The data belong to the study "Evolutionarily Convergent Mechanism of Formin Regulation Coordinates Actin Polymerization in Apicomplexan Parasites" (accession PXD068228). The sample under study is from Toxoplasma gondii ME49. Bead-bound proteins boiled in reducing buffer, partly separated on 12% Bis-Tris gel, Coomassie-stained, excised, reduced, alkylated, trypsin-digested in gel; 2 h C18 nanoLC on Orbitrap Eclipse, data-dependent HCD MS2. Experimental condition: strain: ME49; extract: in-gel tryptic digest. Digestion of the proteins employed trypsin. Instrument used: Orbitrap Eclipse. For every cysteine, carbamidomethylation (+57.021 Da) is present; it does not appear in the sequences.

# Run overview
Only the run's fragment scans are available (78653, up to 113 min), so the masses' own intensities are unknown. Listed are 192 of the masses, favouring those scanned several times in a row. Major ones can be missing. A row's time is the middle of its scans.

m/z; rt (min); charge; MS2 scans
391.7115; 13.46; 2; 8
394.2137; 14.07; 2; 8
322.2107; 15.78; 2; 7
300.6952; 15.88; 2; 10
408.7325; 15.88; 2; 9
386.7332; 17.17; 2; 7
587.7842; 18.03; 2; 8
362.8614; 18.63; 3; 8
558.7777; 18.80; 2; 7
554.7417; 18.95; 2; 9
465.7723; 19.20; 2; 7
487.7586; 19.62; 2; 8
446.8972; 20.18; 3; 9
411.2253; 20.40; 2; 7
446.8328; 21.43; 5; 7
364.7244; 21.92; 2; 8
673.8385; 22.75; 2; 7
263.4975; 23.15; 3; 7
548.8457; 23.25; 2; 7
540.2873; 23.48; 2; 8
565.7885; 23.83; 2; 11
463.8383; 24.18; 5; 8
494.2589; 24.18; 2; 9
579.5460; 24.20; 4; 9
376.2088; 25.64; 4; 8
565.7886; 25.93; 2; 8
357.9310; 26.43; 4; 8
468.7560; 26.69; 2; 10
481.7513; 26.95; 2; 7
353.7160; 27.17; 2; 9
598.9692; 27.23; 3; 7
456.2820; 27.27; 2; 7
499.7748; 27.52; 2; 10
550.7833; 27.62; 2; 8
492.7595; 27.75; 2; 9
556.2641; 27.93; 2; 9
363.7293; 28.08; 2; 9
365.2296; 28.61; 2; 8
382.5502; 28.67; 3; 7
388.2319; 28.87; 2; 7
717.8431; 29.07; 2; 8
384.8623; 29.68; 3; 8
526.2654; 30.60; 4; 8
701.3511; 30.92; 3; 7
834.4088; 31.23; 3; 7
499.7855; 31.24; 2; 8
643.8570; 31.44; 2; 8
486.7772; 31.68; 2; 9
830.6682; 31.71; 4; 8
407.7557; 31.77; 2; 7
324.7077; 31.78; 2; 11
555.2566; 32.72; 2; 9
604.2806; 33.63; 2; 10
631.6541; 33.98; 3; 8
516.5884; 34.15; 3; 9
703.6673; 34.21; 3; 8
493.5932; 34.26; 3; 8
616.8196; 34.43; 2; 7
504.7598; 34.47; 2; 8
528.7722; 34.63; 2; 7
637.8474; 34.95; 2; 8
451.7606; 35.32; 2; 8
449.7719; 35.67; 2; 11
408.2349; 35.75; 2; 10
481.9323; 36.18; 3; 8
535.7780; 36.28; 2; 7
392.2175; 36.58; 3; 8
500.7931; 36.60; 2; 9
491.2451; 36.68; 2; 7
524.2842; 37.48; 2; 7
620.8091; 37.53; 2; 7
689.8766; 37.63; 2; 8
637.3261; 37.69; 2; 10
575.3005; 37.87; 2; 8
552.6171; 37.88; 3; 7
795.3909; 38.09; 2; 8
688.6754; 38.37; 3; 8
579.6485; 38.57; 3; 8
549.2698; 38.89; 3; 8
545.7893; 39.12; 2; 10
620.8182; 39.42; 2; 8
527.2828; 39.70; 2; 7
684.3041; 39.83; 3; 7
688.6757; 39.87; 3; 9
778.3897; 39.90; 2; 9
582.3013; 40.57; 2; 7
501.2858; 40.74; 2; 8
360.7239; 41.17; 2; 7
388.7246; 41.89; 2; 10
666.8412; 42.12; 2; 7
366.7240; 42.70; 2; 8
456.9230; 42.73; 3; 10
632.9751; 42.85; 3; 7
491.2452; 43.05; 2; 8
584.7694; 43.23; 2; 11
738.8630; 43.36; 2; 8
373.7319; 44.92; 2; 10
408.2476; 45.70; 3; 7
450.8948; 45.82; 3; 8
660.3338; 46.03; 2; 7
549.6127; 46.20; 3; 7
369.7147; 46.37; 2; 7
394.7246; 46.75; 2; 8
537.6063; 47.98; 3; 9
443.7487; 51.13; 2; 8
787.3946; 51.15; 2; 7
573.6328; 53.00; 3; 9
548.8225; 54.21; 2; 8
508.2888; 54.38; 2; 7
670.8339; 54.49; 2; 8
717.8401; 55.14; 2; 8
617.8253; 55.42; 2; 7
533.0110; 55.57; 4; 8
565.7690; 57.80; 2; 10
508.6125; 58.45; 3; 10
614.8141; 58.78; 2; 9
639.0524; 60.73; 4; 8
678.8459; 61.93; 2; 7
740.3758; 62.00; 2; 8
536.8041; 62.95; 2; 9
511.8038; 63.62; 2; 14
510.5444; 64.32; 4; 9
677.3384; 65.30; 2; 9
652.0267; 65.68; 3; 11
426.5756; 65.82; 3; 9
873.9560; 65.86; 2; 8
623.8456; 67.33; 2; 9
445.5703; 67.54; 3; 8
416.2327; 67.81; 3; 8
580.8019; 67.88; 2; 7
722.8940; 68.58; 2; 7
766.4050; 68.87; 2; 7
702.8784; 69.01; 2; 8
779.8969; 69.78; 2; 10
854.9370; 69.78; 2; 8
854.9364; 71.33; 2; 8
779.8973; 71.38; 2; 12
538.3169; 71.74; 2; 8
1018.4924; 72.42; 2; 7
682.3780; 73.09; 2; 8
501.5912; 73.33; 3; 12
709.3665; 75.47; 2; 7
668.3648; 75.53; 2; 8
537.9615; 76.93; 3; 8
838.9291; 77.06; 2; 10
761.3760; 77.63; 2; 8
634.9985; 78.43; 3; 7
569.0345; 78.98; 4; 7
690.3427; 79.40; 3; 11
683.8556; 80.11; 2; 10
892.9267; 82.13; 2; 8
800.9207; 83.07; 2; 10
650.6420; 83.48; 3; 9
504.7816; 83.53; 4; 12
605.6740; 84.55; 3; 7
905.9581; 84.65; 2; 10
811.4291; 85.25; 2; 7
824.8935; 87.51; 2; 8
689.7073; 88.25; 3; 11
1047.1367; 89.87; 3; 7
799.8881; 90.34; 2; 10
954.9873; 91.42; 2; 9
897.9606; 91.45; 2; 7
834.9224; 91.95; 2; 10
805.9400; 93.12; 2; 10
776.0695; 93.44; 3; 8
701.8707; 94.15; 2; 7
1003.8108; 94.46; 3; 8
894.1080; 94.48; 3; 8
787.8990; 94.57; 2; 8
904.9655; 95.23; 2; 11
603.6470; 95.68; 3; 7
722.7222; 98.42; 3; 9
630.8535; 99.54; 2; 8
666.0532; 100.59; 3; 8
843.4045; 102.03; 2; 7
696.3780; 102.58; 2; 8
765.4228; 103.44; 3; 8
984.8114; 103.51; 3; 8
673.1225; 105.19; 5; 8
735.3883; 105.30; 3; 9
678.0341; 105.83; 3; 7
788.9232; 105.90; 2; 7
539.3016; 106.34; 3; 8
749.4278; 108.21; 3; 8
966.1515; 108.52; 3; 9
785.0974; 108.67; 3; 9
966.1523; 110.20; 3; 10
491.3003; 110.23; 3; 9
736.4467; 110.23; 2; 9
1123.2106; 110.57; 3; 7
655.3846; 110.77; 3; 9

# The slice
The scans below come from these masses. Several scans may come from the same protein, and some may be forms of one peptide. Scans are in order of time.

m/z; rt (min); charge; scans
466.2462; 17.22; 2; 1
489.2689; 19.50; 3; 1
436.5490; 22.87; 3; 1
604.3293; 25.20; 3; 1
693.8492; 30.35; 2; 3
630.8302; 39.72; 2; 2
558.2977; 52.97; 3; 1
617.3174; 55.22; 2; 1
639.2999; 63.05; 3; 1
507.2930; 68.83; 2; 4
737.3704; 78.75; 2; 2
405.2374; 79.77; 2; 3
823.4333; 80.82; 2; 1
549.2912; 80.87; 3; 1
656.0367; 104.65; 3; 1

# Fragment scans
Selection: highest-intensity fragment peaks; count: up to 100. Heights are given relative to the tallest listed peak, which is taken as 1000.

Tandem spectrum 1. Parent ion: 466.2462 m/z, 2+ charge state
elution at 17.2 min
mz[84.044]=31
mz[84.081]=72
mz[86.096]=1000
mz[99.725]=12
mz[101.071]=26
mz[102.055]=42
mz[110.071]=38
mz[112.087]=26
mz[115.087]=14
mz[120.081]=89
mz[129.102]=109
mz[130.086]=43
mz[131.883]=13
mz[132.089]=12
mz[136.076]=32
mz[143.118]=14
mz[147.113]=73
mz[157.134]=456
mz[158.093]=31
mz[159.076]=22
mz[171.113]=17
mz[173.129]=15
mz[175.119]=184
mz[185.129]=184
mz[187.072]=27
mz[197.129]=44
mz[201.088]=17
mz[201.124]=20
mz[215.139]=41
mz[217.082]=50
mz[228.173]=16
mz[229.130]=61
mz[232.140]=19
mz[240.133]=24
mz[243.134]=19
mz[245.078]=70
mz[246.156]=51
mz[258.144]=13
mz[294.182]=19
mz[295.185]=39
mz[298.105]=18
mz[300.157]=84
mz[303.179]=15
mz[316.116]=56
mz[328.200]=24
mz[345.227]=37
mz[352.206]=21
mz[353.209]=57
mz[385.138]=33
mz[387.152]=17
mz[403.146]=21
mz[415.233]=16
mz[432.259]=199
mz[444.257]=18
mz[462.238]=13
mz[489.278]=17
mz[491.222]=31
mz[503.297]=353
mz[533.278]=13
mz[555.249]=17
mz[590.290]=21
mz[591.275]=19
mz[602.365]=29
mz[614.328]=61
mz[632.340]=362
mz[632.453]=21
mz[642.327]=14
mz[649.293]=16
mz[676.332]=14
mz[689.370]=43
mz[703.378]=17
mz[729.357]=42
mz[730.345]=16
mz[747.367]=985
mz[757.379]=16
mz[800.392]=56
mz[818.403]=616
Proposed sequence: LADEASVAR
Est. probability: 99%
From: Signal peptidase (TGME49_214090, S8EZH5)
Annotated peaks: L/I immonium = 86.10, y7+ = 747.37, y8+ = 818.40, a2+ = 157.13, y6+ = 632.34, y5+ = 503.30, y4+ = 432.26, b2+ = 185.13, y1+ = 175.12, b3+ = 300.16, internal DE = 245.08, y6-H2O+ = 614.33, y2-NH3+ = 229.13, internal ADE = 316.12, y8-H2O+ = 800.39, y2+ = 246.16, internal DE-CO = 217.08, y7-H2O+ = 729.36, E immonium = 102.06, y3+ = 345.23, E-H2O immonium = 84.04, y1-NH3+ = 158.09, internal AD = 187.07, R-NH3 immonium = 112.09, internal ASV-H2O = 240.13, y3-NH3+ = 328.20, internal AS = 159.08, internal DEAS = 403.15, internal ADE-H2O = 298.11, internal ADEA = 387.15, internal VA = 171.11, internal EA = 201.09, y7-NH3+ = 730.35, y4-NH3+ = 415.23, b8+ = 757.38, internal VA-CO = 143.12, internal ASV = 258.14

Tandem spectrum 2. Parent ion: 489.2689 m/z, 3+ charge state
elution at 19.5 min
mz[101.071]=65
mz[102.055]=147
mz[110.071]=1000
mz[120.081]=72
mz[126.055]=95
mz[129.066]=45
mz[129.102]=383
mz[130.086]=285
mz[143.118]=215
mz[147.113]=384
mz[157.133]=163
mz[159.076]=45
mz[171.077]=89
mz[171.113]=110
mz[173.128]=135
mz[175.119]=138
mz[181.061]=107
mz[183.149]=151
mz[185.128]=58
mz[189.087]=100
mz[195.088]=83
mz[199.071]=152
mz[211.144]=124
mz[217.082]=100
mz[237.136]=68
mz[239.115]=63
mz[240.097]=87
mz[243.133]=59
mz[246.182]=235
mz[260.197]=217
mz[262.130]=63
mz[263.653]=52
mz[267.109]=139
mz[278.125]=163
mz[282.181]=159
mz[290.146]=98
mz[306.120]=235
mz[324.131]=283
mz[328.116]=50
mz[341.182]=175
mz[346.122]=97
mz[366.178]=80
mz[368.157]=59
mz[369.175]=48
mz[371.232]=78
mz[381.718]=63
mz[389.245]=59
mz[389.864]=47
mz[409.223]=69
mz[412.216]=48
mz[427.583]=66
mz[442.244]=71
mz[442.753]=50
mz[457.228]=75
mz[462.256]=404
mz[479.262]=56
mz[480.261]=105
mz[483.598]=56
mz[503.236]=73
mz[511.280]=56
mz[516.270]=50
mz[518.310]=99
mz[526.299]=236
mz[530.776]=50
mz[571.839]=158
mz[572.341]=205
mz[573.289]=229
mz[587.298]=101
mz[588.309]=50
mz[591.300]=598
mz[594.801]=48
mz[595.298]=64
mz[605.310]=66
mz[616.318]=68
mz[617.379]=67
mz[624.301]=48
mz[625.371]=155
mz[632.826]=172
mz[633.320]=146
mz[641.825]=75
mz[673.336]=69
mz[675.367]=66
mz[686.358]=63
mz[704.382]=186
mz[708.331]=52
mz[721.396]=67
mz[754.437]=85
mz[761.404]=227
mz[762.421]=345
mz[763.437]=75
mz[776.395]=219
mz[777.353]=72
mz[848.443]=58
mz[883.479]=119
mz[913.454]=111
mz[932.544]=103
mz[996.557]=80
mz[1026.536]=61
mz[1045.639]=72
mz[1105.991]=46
Proposed sequence: EGHPLAVHVHELK
Est. probability: 99%
From: Signal peptidase (TGME49_214090, S8EZH5)
Annotated peaks: H immonium = 110.07, y1+ = 147.11, y1-H2O+ = 129.10, y6+ = 762.42, y1-NH3+ = 130.09, b3+ = 324.13, y4+ = 526.30, b3-H2O+ = 306.12, y2+ = 260.20, y10++ iso1 = 572.34, b7+ = 704.38, internal PLA = 282.18, y10++ = 571.84, y5+ = 625.37, a1+ = 102.06, y8+ = 932.54, b6-H2O+ = 587.30, internal PLAVH = 518.31, internal VHE = 366.18, y3-H2O+ = 371.23, internal HVHE = 503.24, internal PLAVHV = 617.38, b6+ = 605.31, b11-H2O++ iso1 = 595.30, y6++ = 381.72, b7-H2O+ = 686.36, y3+ = 389.25, internal VHEL = 479.26, p-NH3+++ = 483.60, y4++ = 263.65, b11-H2O++ = 594.80, b8-H2O++ = 412.22, a2+ = 159.08
Probable co-eluting peptide: ESGLESEVK, charge 2, m/z 489.24; its peaks: b2+ = 217.08, y2+ = 246.18, y4+ = 462.26, y5+ = 591.30, y7+ = 761.40, y8+ = 848.44

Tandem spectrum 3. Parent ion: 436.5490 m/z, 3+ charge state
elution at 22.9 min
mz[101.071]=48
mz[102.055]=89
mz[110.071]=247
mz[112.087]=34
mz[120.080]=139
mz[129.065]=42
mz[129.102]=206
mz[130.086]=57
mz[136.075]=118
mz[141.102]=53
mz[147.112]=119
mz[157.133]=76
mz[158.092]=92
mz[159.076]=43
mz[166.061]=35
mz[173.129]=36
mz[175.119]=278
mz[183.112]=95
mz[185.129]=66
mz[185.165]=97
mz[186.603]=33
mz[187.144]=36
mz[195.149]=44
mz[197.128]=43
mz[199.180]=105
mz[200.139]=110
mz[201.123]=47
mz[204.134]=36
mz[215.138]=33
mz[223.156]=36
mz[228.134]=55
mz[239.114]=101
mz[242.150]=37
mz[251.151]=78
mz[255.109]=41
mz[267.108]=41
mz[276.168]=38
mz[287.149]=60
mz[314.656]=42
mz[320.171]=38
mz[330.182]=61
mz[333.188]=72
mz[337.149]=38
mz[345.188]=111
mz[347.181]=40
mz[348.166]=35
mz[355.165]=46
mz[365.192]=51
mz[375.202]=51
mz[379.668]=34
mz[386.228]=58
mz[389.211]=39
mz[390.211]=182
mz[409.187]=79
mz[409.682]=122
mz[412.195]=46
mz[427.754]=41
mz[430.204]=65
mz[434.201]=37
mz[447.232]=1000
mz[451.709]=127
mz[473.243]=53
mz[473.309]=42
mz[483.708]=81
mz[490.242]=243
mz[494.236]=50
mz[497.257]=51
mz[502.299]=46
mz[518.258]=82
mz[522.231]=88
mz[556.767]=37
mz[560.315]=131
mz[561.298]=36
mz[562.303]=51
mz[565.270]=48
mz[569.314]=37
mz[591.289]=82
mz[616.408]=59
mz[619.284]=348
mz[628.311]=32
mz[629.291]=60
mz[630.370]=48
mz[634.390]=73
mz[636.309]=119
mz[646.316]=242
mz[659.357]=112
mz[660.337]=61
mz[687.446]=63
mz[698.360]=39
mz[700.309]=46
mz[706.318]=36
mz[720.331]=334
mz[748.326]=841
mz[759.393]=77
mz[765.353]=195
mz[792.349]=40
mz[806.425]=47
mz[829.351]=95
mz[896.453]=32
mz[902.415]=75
Proposed sequence: FRADEEIGGGTR
Est. probability: 99%
From: Signal peptidase (TGME49_214090, S8EZH5)
Annotated peaks: y5+ = 447.23, b6+ = 748.33, b5+ = 619.28, a6+ = 720.33, y1+ = 175.12, b4+ = 490.24, y4+ = 390.21, F immonium = 120.08, y6+ = 560.32, y1-NH3+ = 158.09, E immonium = 102.06, a5+ = 591.29, y3+ = 333.19, y5-NH3+ = 430.20, b2-NH3+ = 287.15, internal IGG = 228.13, y2+ = 276.17, R-NH3 immonium = 112.09, y4-H2O++ = 186.60

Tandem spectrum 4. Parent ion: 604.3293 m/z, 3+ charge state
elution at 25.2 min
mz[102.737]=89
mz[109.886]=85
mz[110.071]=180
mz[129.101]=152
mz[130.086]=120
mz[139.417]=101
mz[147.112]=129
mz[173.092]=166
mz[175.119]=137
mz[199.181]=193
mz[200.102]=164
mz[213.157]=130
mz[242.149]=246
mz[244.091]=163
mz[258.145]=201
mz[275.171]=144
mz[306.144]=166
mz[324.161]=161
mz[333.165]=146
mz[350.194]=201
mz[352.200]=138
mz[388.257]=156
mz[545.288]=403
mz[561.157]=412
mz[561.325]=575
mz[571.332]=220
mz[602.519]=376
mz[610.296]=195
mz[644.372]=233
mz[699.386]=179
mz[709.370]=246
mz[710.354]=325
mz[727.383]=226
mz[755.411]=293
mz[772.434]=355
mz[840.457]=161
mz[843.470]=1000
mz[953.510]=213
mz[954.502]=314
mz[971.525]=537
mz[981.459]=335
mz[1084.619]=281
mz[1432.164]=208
Proposed sequence: QKDQQVLQAQQQLQK
Est. probability: 99%
From: Signal peptidase (TGME49_214090, S8EZH5)
Annotated peaks: y7+ = 843.47, y8+ = 971.53, y6+ = 772.43, b6-NH3+ = 710.35, y8-NH3+ = 954.50, y6-NH3+ = 755.41, y9+ = 1084.62, internal LQ = 242.15, b6-H2O+ = 709.37, y5+ = 644.37, b6+ = 727.38, y2-NH3+ = 258.15, b5-H2O+ = 610.30, b5-NH3++ = 306.14, internal QA = 200.10, internal DQ = 244.09, b7+ = 840.46, y3+ = 388.26, y1-H2O+ = 129.10, y2+ = 275.17, y1+ = 147.11, y1-NH3+ = 130.09

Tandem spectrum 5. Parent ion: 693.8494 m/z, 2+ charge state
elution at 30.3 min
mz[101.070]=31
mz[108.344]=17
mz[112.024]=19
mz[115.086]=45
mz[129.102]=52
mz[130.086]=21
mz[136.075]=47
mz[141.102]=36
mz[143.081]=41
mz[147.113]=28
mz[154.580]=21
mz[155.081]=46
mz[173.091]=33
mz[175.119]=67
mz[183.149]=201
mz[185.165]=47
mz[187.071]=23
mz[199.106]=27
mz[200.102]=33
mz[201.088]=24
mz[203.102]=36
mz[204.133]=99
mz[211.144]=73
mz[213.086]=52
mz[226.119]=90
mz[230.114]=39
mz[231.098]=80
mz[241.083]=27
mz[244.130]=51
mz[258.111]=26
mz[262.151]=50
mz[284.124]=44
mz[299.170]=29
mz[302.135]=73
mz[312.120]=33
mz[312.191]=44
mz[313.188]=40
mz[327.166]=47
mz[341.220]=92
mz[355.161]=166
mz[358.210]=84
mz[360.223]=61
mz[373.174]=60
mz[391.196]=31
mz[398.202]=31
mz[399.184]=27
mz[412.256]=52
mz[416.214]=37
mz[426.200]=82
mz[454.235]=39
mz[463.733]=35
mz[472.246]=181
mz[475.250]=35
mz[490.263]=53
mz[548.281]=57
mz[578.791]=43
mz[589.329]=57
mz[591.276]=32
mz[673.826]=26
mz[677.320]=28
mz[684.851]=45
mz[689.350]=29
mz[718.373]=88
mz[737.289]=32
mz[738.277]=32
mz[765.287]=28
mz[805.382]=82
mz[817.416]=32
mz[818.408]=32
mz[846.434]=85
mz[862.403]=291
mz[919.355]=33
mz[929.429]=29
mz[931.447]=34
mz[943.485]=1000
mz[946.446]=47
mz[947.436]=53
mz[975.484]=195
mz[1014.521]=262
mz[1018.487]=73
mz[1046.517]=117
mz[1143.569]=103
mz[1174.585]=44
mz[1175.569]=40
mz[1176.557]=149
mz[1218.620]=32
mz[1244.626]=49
Proposed sequence: AATEAPQEVVESR
Est. probability: 99%
From: Signal peptidase (TGME49_214090, S8EZH5)
Annotated peaks: y8+ = 943.49, y9+ = 1014.52, y8++ = 472.25, b4-H2O+ = 355.16, y10+ = 1143.57, b3-H2O+ = 226.12, y6+ = 718.37, y7+ = 846.43, b5-H2O+ = 426.20, internal TE = 231.10, internal ATE = 302.14, y1+ = 175.12, b4+ = 373.17, y5+ = 589.33, y4+ = 490.26, internal TE-H2O = 213.09, b3+ = 244.13, y2+ = 262.15, y11+ = 1244.63, internal AT-H2O = 155.08, a2+ = 115.09, internal ATE-H2O = 284.12, b2+ = 143.08, internal QE-CO = 230.11, internal TE-CO = 203.10, y8-NH3++ = 463.73, internal AT = 173.09, y3+ = 391.20, Q immonium = 101.07, internal QE = 258.11, internal EA = 201.09

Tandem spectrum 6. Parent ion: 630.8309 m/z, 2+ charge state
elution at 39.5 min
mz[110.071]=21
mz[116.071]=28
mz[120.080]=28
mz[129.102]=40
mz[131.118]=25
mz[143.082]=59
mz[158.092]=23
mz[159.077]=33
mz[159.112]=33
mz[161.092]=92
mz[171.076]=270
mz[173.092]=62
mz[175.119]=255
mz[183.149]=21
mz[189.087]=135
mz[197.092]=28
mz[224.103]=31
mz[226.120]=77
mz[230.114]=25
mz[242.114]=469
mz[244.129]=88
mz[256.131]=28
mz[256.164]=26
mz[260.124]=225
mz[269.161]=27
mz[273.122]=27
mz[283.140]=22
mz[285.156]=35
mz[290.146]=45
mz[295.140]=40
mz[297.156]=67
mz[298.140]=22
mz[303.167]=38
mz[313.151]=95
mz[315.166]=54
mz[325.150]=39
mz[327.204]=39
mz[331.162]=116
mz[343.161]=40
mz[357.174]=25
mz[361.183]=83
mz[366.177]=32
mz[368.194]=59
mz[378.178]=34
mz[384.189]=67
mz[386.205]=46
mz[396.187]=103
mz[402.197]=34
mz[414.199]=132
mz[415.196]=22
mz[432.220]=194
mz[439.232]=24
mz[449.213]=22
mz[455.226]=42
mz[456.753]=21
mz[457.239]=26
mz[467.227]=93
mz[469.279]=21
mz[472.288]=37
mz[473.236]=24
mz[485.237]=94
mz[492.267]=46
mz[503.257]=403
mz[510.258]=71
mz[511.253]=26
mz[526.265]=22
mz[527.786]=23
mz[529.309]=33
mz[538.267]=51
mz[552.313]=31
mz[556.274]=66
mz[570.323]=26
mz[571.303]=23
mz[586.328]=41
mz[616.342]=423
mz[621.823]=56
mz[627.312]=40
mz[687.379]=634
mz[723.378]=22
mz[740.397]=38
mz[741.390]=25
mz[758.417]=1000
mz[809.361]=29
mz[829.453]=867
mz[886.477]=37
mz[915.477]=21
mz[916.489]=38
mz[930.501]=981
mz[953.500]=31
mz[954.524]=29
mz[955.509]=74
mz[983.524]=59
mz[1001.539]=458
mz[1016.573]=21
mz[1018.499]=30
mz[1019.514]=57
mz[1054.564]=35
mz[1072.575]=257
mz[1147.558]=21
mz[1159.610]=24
Proposed sequence: TSAATAAALAAADR
Est. probability: 99%
From: Signal peptidase (TGME49_214090, S8EZH5)
Annotated peaks: y10+ = 930.50, y7+ = 687.38, b3-H2O+ = 242.11, y11+ = 1001.54, y6+ = 616.34, y5+ = 503.26, b2-H2O+ = 171.08, y12+ = 1072.58, y1+ = 175.12, b3+ = 260.12, y4+ = 432.22, b2+ = 189.09, b5-H2O+ = 414.20, b4+ = 331.16, b4-H2O+ = 313.15, b6-H2O+ = 485.24, a2+ = 161.09, internal AAT = 244.13, y3+ = 361.18, internal AAT-H2O = 226.12, b7-H2O+ = 556.27, internal AT = 173.09, internal AA = 143.08, y11-H2O+ = 983.52, p-H2O++ = 621.82, internal AATA = 315.17, y11-H2O++ = 492.27, y2+ = 290.15, b8-H2O+ = 627.31, internal AAAL = 327.20, a4+ = 303.17, b9-H2O+ = 740.40, y12-H2O+ = 1054.56, internal SA = 159.08, b12-H2O+ = 953.50, y2-NH3+ = 273.12, internal AAL = 256.16, y10-NH3++ = 457.24, internal SAA = 230.11, y8-NH3+ = 741.39, y13+ = 1159.61, y13-H2O++ = 571.30, y12-H2O++ = 527.79, y1-NH3+ = 158.09, y4-NH3+ = 415.20, y10-H2O++ = 456.75

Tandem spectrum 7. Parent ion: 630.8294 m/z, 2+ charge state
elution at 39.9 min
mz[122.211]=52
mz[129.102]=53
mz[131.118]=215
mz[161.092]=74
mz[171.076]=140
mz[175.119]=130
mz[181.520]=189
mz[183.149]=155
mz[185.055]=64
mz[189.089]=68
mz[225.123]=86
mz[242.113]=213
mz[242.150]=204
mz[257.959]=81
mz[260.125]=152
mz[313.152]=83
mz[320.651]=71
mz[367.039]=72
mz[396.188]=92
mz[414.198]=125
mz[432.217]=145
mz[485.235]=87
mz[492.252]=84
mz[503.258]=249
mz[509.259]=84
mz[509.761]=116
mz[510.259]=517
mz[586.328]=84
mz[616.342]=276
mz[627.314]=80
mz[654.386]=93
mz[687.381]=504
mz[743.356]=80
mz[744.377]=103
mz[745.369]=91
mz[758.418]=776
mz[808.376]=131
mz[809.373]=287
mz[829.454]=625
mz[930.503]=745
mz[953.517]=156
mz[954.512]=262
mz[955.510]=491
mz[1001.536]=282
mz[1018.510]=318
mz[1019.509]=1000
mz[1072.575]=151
Same precursor as scan 6 and at about the same time. Shared peaks include that scan's b3+, y1+, y5+, y6+, y7+, y10+, y11+ and y12+.
Proposed sequence: TSAATAAALAAADR
Est. probability: 99%
From: Signal peptidase (TGME49_214090, S8EZH5)
Annotated peaks: b9+ = 758.42, y10+ = 930.50, b10+ = 829.45, y7+ = 687.38, y11+ = 1001.54, y6+ = 616.34, y5+ = 503.26, b3-H2O+ = 242.11, b12-H2O+ = 953.52, b3+ = 260.13, y12+ = 1072.58, b5+ = 432.22, b2-H2O+ = 171.08, y1+ = 175.12, b5-H2O+ = 414.20, b6-H2O+ = 485.24, b4-H2O+ = 313.15, b8-H2O+ = 627.31, a2+ = 161.09, b2+ = 189.09

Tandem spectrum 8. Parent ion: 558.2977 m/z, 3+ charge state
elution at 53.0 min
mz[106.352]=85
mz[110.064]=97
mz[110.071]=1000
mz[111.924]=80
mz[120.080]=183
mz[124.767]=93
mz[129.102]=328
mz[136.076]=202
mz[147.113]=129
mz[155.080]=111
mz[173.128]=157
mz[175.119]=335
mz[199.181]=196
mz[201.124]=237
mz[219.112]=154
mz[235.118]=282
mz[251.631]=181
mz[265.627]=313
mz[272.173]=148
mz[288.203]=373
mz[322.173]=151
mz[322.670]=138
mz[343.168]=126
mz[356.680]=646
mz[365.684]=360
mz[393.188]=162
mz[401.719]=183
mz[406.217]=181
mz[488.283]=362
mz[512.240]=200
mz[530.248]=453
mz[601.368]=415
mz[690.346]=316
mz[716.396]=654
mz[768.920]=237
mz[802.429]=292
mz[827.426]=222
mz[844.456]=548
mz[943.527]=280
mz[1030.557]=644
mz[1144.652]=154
Proposed sequence: HPTGHLSVQDIAELR
Est. probability: 99%
From: Signal peptidase (TGME49_214090, S8EZH5)
Annotated peaks: H immonium = 110.07, y6+ = 716.40, b7-H2O++ = 356.68, y9+ = 1030.56, y7+ = 844.46, b5+ = 530.25, y5+ = 601.37, y2+ = 288.20, y4+ = 488.28, b7++ = 365.68, y1+ = 175.12, b5++ = 265.63, b2+ = 235.12, y8+ = 943.53, internal LS = 201.12, y7-NH3+ = 827.43, b5-H2O+ = 512.24, b8-H2O++ = 406.22, b4+ = 393.19, internal LS-CO = 173.13, b6++ = 322.17

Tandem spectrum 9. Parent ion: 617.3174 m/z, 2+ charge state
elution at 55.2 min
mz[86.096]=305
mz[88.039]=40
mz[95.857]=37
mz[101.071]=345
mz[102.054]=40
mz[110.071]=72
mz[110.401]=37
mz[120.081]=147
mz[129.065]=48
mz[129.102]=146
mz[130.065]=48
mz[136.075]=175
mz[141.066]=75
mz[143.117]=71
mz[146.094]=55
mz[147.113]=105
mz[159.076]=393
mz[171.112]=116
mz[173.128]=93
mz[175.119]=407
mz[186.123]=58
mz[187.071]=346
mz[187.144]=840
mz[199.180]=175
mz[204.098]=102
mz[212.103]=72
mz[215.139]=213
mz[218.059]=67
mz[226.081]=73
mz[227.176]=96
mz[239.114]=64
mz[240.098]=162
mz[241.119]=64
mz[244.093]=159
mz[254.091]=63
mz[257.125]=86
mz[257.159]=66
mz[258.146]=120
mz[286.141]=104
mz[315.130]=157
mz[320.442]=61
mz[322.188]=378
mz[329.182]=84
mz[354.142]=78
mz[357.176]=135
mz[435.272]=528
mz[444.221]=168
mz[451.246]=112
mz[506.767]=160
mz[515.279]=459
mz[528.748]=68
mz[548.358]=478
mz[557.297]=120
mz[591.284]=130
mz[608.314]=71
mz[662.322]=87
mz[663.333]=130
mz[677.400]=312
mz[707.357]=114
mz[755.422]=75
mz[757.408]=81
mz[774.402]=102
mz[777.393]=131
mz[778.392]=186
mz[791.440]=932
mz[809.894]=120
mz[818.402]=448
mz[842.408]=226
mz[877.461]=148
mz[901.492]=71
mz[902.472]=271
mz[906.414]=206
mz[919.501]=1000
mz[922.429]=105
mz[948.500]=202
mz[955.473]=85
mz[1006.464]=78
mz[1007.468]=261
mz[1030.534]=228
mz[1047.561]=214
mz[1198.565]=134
Proposed sequence: DAQQNEILFR
Est. probability: 99%
From: Signal peptidase (TGME49_214090, S8EZH5)
Annotated peaks: y7+ = 919.50, y6+ = 791.44, y3+ = 435.27, y4+ = 548.36, y8-H2O++ = 515.28, y1+ = 175.12, a2+ = 159.08, y2+ = 322.19, b2+ = 187.07, Q immonium = 101.07, y5+ = 677.40, L/I immonium = 86.10, y7-NH3+ = 902.47, y8-NH3+ = 1030.53, y8+ = 1047.56, internal IL-CO = 199.18, internal NE = 244.09, b3+ = 315.13, F immonium = 120.08, internal NEI = 357.18, y7-H2O++ = 451.25, internal IL = 227.18, internal QQ = 257.13, internal NE-H2O = 226.08, p-H2O++ = 608.31, y7-H2O+ = 901.49, E immonium = 102.05, a1+ = 88.04

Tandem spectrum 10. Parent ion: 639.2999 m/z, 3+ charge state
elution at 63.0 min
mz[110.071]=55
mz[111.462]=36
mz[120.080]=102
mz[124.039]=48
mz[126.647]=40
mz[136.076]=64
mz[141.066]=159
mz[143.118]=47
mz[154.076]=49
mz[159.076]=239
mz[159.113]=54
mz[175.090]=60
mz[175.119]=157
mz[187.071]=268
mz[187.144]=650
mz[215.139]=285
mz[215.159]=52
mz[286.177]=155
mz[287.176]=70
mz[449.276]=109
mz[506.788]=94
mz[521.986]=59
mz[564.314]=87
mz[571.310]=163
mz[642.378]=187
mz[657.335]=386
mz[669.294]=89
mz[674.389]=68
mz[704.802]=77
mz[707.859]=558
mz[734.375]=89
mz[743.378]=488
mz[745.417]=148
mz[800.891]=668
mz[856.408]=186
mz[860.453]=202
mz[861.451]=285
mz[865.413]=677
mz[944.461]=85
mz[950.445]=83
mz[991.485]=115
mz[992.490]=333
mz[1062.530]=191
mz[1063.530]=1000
Proposed sequence: GEEDATGDEDRVPWALR
Est. probability: 99%
From: Signal peptidase (TGME49_214090, S8EZH5)
Annotated peaks: y15++ = 865.41, y14++ = 800.89, y12++ = 707.86, y13++ = 743.38, y11++ = 657.34, b2+ = 187.07, a2+ = 159.08, y5+ = 642.38, y15-H2O++ = 856.41, y9++ = 571.31, y1+ = 175.12, y7++ = 449.28, y8++ = 506.79, y13-H2O++ = 734.38

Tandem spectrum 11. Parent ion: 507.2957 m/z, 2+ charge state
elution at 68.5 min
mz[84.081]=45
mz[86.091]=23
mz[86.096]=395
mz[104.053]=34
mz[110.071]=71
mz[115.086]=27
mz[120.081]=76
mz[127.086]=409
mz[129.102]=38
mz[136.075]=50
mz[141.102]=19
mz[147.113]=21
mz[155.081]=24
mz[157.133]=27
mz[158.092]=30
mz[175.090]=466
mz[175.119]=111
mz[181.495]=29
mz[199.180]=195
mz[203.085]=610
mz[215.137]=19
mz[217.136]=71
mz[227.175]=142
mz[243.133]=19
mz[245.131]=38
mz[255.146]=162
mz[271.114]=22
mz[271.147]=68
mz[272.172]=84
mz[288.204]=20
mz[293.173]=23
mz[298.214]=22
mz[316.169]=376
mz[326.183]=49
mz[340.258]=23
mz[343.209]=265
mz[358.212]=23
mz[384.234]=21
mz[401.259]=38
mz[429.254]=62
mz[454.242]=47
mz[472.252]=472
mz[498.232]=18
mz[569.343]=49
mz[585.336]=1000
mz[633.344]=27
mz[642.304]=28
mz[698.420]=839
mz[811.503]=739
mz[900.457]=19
Proposed sequence: AMLLLEAPR
Est. probability: 99%
From: Signal peptidase (TGME49_214090, S8EZH5)
Annotated peaks: y5+ = 585.34, y6+ = 698.42, y7+ = 811.50, b2+ = 203.09, y4+ = 472.25, a2+ = 175.09, L/I immonium = 86.10, b3+ = 316.17, y3+ = 343.21, internal LL-CO = 199.18, y2-NH3+ = 255.15, internal LL = 227.18, y1+ = 175.12, y2+ = 272.17, internal ML-CO = 217.14, b4+ = 429.25, y3-NH3+ = 326.18, y4-H2O+ = 454.24, a4+ = 401.26, internal ML = 245.13, M immonium = 104.05, y1-NH3+ = 158.09, internal LLL = 340.26, y5++ = 293.17, internal LE-CO = 215.14, internal LE = 243.13

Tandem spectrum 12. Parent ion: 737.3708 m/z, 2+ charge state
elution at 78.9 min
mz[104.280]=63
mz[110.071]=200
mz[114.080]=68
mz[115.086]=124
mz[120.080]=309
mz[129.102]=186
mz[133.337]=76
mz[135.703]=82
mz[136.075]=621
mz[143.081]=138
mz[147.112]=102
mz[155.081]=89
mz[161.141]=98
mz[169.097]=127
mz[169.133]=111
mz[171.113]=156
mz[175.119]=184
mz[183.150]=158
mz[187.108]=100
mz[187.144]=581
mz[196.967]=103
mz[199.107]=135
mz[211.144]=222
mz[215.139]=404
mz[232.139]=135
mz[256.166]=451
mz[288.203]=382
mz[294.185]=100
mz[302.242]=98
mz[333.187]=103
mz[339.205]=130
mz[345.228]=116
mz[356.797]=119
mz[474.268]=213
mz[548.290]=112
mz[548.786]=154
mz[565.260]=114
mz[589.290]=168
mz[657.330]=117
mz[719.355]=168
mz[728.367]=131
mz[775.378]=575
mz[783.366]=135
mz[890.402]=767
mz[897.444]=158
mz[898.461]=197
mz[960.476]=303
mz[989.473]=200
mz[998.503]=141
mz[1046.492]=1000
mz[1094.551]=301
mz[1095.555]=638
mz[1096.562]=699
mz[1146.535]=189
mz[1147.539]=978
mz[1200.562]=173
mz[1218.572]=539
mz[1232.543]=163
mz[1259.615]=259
Proposed sequence: AALATGVDWDELGR
Est. probability: 99%
From: Signal peptidase (TGME49_214090, S8EZH5)
Annotated peaks: y9+ = 1046.49, y10+ = 1147.54, y7+ = 890.40, y6+ = 775.38, y11+ = 1218.57, b3+ = 256.17, y4+ = 474.27, y8+ = 989.47, y1+ = 175.12, y11-H2O+ = 1200.56, y5+ = 589.29, internal LG = 171.11, b2+ = 143.08, y2+ = 232.14, p-H2O++ = 728.37, a2+ = 115.09, y12-H2O++ = 657.33, y3+ = 345.23, y10-H2O++ = 565.26

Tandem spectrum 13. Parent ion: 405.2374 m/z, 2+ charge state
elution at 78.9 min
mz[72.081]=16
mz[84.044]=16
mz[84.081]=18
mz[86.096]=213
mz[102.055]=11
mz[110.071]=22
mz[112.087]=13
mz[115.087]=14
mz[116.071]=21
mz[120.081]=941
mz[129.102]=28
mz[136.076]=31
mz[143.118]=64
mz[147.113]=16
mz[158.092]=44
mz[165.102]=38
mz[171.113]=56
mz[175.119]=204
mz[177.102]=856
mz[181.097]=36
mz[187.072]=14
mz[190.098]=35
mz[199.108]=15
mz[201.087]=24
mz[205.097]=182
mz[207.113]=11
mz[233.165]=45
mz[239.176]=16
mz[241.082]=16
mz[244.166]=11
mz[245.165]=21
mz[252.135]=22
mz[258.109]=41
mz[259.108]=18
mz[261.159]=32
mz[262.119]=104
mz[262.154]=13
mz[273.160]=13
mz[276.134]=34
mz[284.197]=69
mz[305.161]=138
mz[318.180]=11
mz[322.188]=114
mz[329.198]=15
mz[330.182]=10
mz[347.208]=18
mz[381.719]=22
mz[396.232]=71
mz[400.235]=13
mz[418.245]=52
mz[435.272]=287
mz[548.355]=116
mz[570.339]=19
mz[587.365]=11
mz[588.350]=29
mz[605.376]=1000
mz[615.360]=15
Proposed sequence: GFGLLFR
Est. probability: 99%
From: Signal peptidase (TGME49_214090, S8EZH5)
Annotated peaks: y5+ = 605.38, F immonium = 120.08, a2+ = 177.10, y3+ = 435.27, L/I immonium = 86.10, y1+ = 175.12, b2+ = 205.10, y2-NH3+ = 305.16, y4+ = 548.36, y2+ = 322.19, b3+ = 262.12, p-H2O++ = 396.23, internal GLL = 284.20, internal GL-CO = 143.12, internal GL = 171.11, y3-NH3+ = 418.25, internal LF-CO = 233.17, y1-NH3+ = 158.09, internal LF = 261.16, y5-NH3+ = 588.35, R-NH3 immonium = 112.09, internal FGL = 318.18

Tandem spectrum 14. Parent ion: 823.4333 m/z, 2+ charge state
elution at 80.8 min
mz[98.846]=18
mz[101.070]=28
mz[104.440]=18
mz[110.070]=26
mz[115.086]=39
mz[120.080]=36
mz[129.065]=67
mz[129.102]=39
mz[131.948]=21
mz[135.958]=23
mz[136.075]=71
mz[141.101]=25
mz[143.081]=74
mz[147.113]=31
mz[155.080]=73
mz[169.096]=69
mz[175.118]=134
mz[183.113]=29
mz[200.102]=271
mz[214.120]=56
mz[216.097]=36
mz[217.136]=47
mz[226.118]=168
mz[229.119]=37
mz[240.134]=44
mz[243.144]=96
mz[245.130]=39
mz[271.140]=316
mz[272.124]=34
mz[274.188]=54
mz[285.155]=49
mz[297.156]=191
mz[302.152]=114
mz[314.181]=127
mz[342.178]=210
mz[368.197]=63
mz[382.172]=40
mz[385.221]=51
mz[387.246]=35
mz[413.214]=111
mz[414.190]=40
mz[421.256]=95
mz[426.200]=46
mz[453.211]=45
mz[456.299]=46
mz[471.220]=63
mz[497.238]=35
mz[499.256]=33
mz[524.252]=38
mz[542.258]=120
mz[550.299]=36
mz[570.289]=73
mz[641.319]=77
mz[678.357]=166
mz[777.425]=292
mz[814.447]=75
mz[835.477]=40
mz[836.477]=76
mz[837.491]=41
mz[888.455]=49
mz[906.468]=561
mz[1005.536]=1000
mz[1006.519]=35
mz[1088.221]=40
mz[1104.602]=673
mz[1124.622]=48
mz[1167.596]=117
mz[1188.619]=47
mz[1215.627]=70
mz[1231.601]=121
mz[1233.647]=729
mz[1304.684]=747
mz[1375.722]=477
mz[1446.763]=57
Proposed sequence: GAAAAAEVVEVQEFVR
Est. probability: 99%
From: Signal peptidase (TGME49_214090, S8EZH5)
Annotated peaks: y8+ = 1005.54, y11+ = 1304.68, y10+ = 1233.65, y9+ = 1104.60, y7+ = 906.47, y12+ = 1375.72, b4+ = 271.14, y6+ = 777.43, b3+ = 200.10, b5+ = 342.18, y5+ = 678.36, y1+ = 175.12, a5+ = 314.18, b7+ = 542.26, b6+ = 413.21, a4+ = 243.14, y3+ = 421.26, b8+ = 641.32, internal AA = 143.08, y10-H2O+ = 1215.63, b2+ = 129.07, y13+ = 1446.76, internal AAA = 214.12, y2+ = 274.19, a6+ = 385.22, internal AAAA = 285.16, y7-H2O+ = 888.46, internal AA-CO = 115.09, internal EV = 229.12, y4+ = 550.30, F immonium = 120.08, internal AAE = 272.12, a2+ = 101.07

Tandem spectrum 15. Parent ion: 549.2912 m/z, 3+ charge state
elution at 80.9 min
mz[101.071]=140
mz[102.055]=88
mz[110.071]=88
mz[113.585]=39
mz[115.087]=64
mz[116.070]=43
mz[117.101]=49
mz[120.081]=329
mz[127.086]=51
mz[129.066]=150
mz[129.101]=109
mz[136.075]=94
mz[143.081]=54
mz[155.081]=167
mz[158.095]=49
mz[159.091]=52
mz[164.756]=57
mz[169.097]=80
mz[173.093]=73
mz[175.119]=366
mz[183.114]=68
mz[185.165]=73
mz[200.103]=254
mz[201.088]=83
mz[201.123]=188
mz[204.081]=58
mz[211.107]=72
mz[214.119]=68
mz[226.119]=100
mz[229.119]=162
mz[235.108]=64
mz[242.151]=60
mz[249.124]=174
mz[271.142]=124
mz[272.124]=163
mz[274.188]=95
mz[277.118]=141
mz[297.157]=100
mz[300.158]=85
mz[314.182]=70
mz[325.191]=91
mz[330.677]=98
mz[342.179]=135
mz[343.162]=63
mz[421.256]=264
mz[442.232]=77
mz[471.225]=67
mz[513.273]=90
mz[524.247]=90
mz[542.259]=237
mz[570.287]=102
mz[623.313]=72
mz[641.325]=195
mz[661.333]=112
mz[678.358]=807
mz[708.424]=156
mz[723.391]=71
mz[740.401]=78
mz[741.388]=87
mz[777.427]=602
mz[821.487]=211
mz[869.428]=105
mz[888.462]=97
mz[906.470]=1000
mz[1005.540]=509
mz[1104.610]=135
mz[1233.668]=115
The same neutral mass as scan 14, at another charge and at about the same time. Shared peaks include scan 14's y2+, y3+, y5+, y6+, y7+, y8+, y9+ and y10+.
Proposed sequence: GAAAAAEVVEVQEFVR
Est. probability: 99%
From: Signal peptidase (TGME49_214090, S8EZH5)
Annotated peaks: y7+ = 906.47, y5+ = 678.36, y6+ = 777.43, y8+ = 1005.54, y1+ = 175.12, F immonium = 120.08, y3+ = 421.26, b3+ = 200.10, b7+ = 542.26, b8+ = 641.33, internal EV-CO = 201.12, internal EF-CO = 249.12, internal AAE = 272.12, internal EV = 229.12, b2+ = 129.07, internal EF = 277.12, a2+ = 101.07, b5+ = 342.18, y9+ = 1104.61, b4+ = 271.14, y10+ = 1233.67, y5-NH3+ = 661.33, b10+ = 869.43, y5-H2O++ = 330.68, y7-H2O+ = 888.46, y2+ = 274.19, b7-H2O+ = 524.25, E immonium = 102.06, internal AEV = 300.16, internal AE = 201.09, b9+ = 740.40, internal AE-CO = 173.09, internal EV-H2O = 211.11, b8-H2O+ = 623.31, a5+ = 314.18, internal AAA = 214.12, internal AA-CO = 115.09, internal AAAE = 343.16, internal AA = 143.08, y1-NH3+ = 158.10

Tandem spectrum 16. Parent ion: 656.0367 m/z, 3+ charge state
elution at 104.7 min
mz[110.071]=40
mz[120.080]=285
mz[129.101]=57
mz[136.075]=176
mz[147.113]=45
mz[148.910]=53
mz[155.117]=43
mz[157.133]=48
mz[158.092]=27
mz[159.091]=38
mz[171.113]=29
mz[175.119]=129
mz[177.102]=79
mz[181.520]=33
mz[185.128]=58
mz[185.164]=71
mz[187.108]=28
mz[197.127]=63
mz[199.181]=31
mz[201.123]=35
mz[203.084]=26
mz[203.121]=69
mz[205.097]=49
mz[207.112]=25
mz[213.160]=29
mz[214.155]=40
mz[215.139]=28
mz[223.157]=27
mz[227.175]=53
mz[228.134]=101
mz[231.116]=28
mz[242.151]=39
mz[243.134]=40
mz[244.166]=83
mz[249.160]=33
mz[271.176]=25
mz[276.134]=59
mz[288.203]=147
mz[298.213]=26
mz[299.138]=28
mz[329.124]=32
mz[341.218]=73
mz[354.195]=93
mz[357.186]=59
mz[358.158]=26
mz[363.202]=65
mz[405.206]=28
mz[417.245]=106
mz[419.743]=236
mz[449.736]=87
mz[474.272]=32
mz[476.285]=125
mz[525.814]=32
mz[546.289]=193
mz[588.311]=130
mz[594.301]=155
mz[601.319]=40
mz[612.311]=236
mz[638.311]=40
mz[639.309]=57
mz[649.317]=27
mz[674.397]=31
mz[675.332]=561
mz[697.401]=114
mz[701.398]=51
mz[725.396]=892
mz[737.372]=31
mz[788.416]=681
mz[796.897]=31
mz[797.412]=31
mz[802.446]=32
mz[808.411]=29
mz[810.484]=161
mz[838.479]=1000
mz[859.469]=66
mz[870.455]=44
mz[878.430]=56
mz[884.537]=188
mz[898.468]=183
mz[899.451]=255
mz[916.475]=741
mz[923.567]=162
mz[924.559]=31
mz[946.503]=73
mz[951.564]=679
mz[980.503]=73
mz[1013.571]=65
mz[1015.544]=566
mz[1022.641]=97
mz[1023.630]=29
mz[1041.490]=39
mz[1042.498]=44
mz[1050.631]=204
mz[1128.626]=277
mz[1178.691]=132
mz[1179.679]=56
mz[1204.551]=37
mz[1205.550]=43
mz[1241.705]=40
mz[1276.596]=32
Proposed sequence: RAEPASLLLVQIEEELR
Est. probability: 99%
From: Signal peptidase (TGME49_214090, S8EZH5)
Annotated peaks: b8+ = 838.48, b7+ = 725.40, y7+ = 916.48, y6+ = 788.42, b9+ = 951.56, y8+ = 1015.54, y5+ = 675.33, y9+ = 1128.63, y7-NH3+ = 899.45, b8++ = 419.74, b6+ = 612.31, b10+ = 1050.63, y4+ = 546.29, y7-H2O+ = 898.47, a9+ = 923.57, a8+ = 810.48, b6-H2O+ = 594.30, y2+ = 288.20, b11+ = 1178.69, y1+ = 175.12, b9++ = 476.29, a7+ = 697.40, y3+ = 417.25, internal VQ = 228.13, a10+ = 1022.64, b7-H2O++ = 354.20, y7-H2O++ = 449.74, internal LVQ = 341.22, internal LV-CO = 185.16, b7++ = 363.20, b3+ = 357.19, internal LL = 227.18, internal IE = 243.13, internal QI-CO = 214.16, y10+ = 1241.71, internal QI = 242.15, internal SL = 201.12, b10++ = 525.81, internal LL-CO = 199.18, internal LV = 213.16, internal IE-CO = 215.14, y1-NH3+ = 158.09, y2-NH3+ = 271.18

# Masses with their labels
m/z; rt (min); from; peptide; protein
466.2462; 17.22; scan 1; LADEASVAR; Signal peptidase (S8EZH5)
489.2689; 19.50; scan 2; EGHPLAVHVHELK; Signal peptidase (S8EZH5)
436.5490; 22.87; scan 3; FRADEEIGGGTR; Signal peptidase (S8EZH5)
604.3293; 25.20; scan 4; QKDQQVLQAQQQLQK; Signal peptidase (S8EZH5)
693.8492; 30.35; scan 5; AATEAPQEVVESR; Signal peptidase (S8EZH5)
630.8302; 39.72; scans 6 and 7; TSAATAAALAAADR; Signal peptidase (S8EZH5)
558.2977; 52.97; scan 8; HPTGHLSVQDIAELR; Signal peptidase (S8EZH5)
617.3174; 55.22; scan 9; DAQQNEILFR; Signal peptidase (S8EZH5)
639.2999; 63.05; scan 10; GEEDATGDEDRVPWALR; Signal peptidase (S8EZH5)
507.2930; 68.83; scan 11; AMLLLEAPR; Signal peptidase (S8EZH5)
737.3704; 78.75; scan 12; AALATGVDWDELGR; Signal peptidase (S8EZH5)
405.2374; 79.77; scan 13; GFGLLFR; Signal peptidase (S8EZH5)
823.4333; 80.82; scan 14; GAAAAAEVVEVQEFVR; Signal peptidase (S8EZH5)
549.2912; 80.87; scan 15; GAAAAAEVVEVQEFVR; Signal peptidase (S8EZH5)
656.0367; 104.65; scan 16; RAEPASLLLVQIEEELR; Signal peptidase (S8EZH5)

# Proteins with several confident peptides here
- Scans 1, 2, 3, 4, 5, 6, 7, 8, 9, 10, 11, 12, 13, 14, 15 and 16: 14 peptides of Signal peptidase (TGME49_214090, S8EZH5). These scans cover residues 532-545, 553-565, 571-579, 624-637, 645-659, 685-694, 799-814, 917-929, 1028-1058, 1194-1210, 1214-1230 and 1261-1272 of its 1859 residues.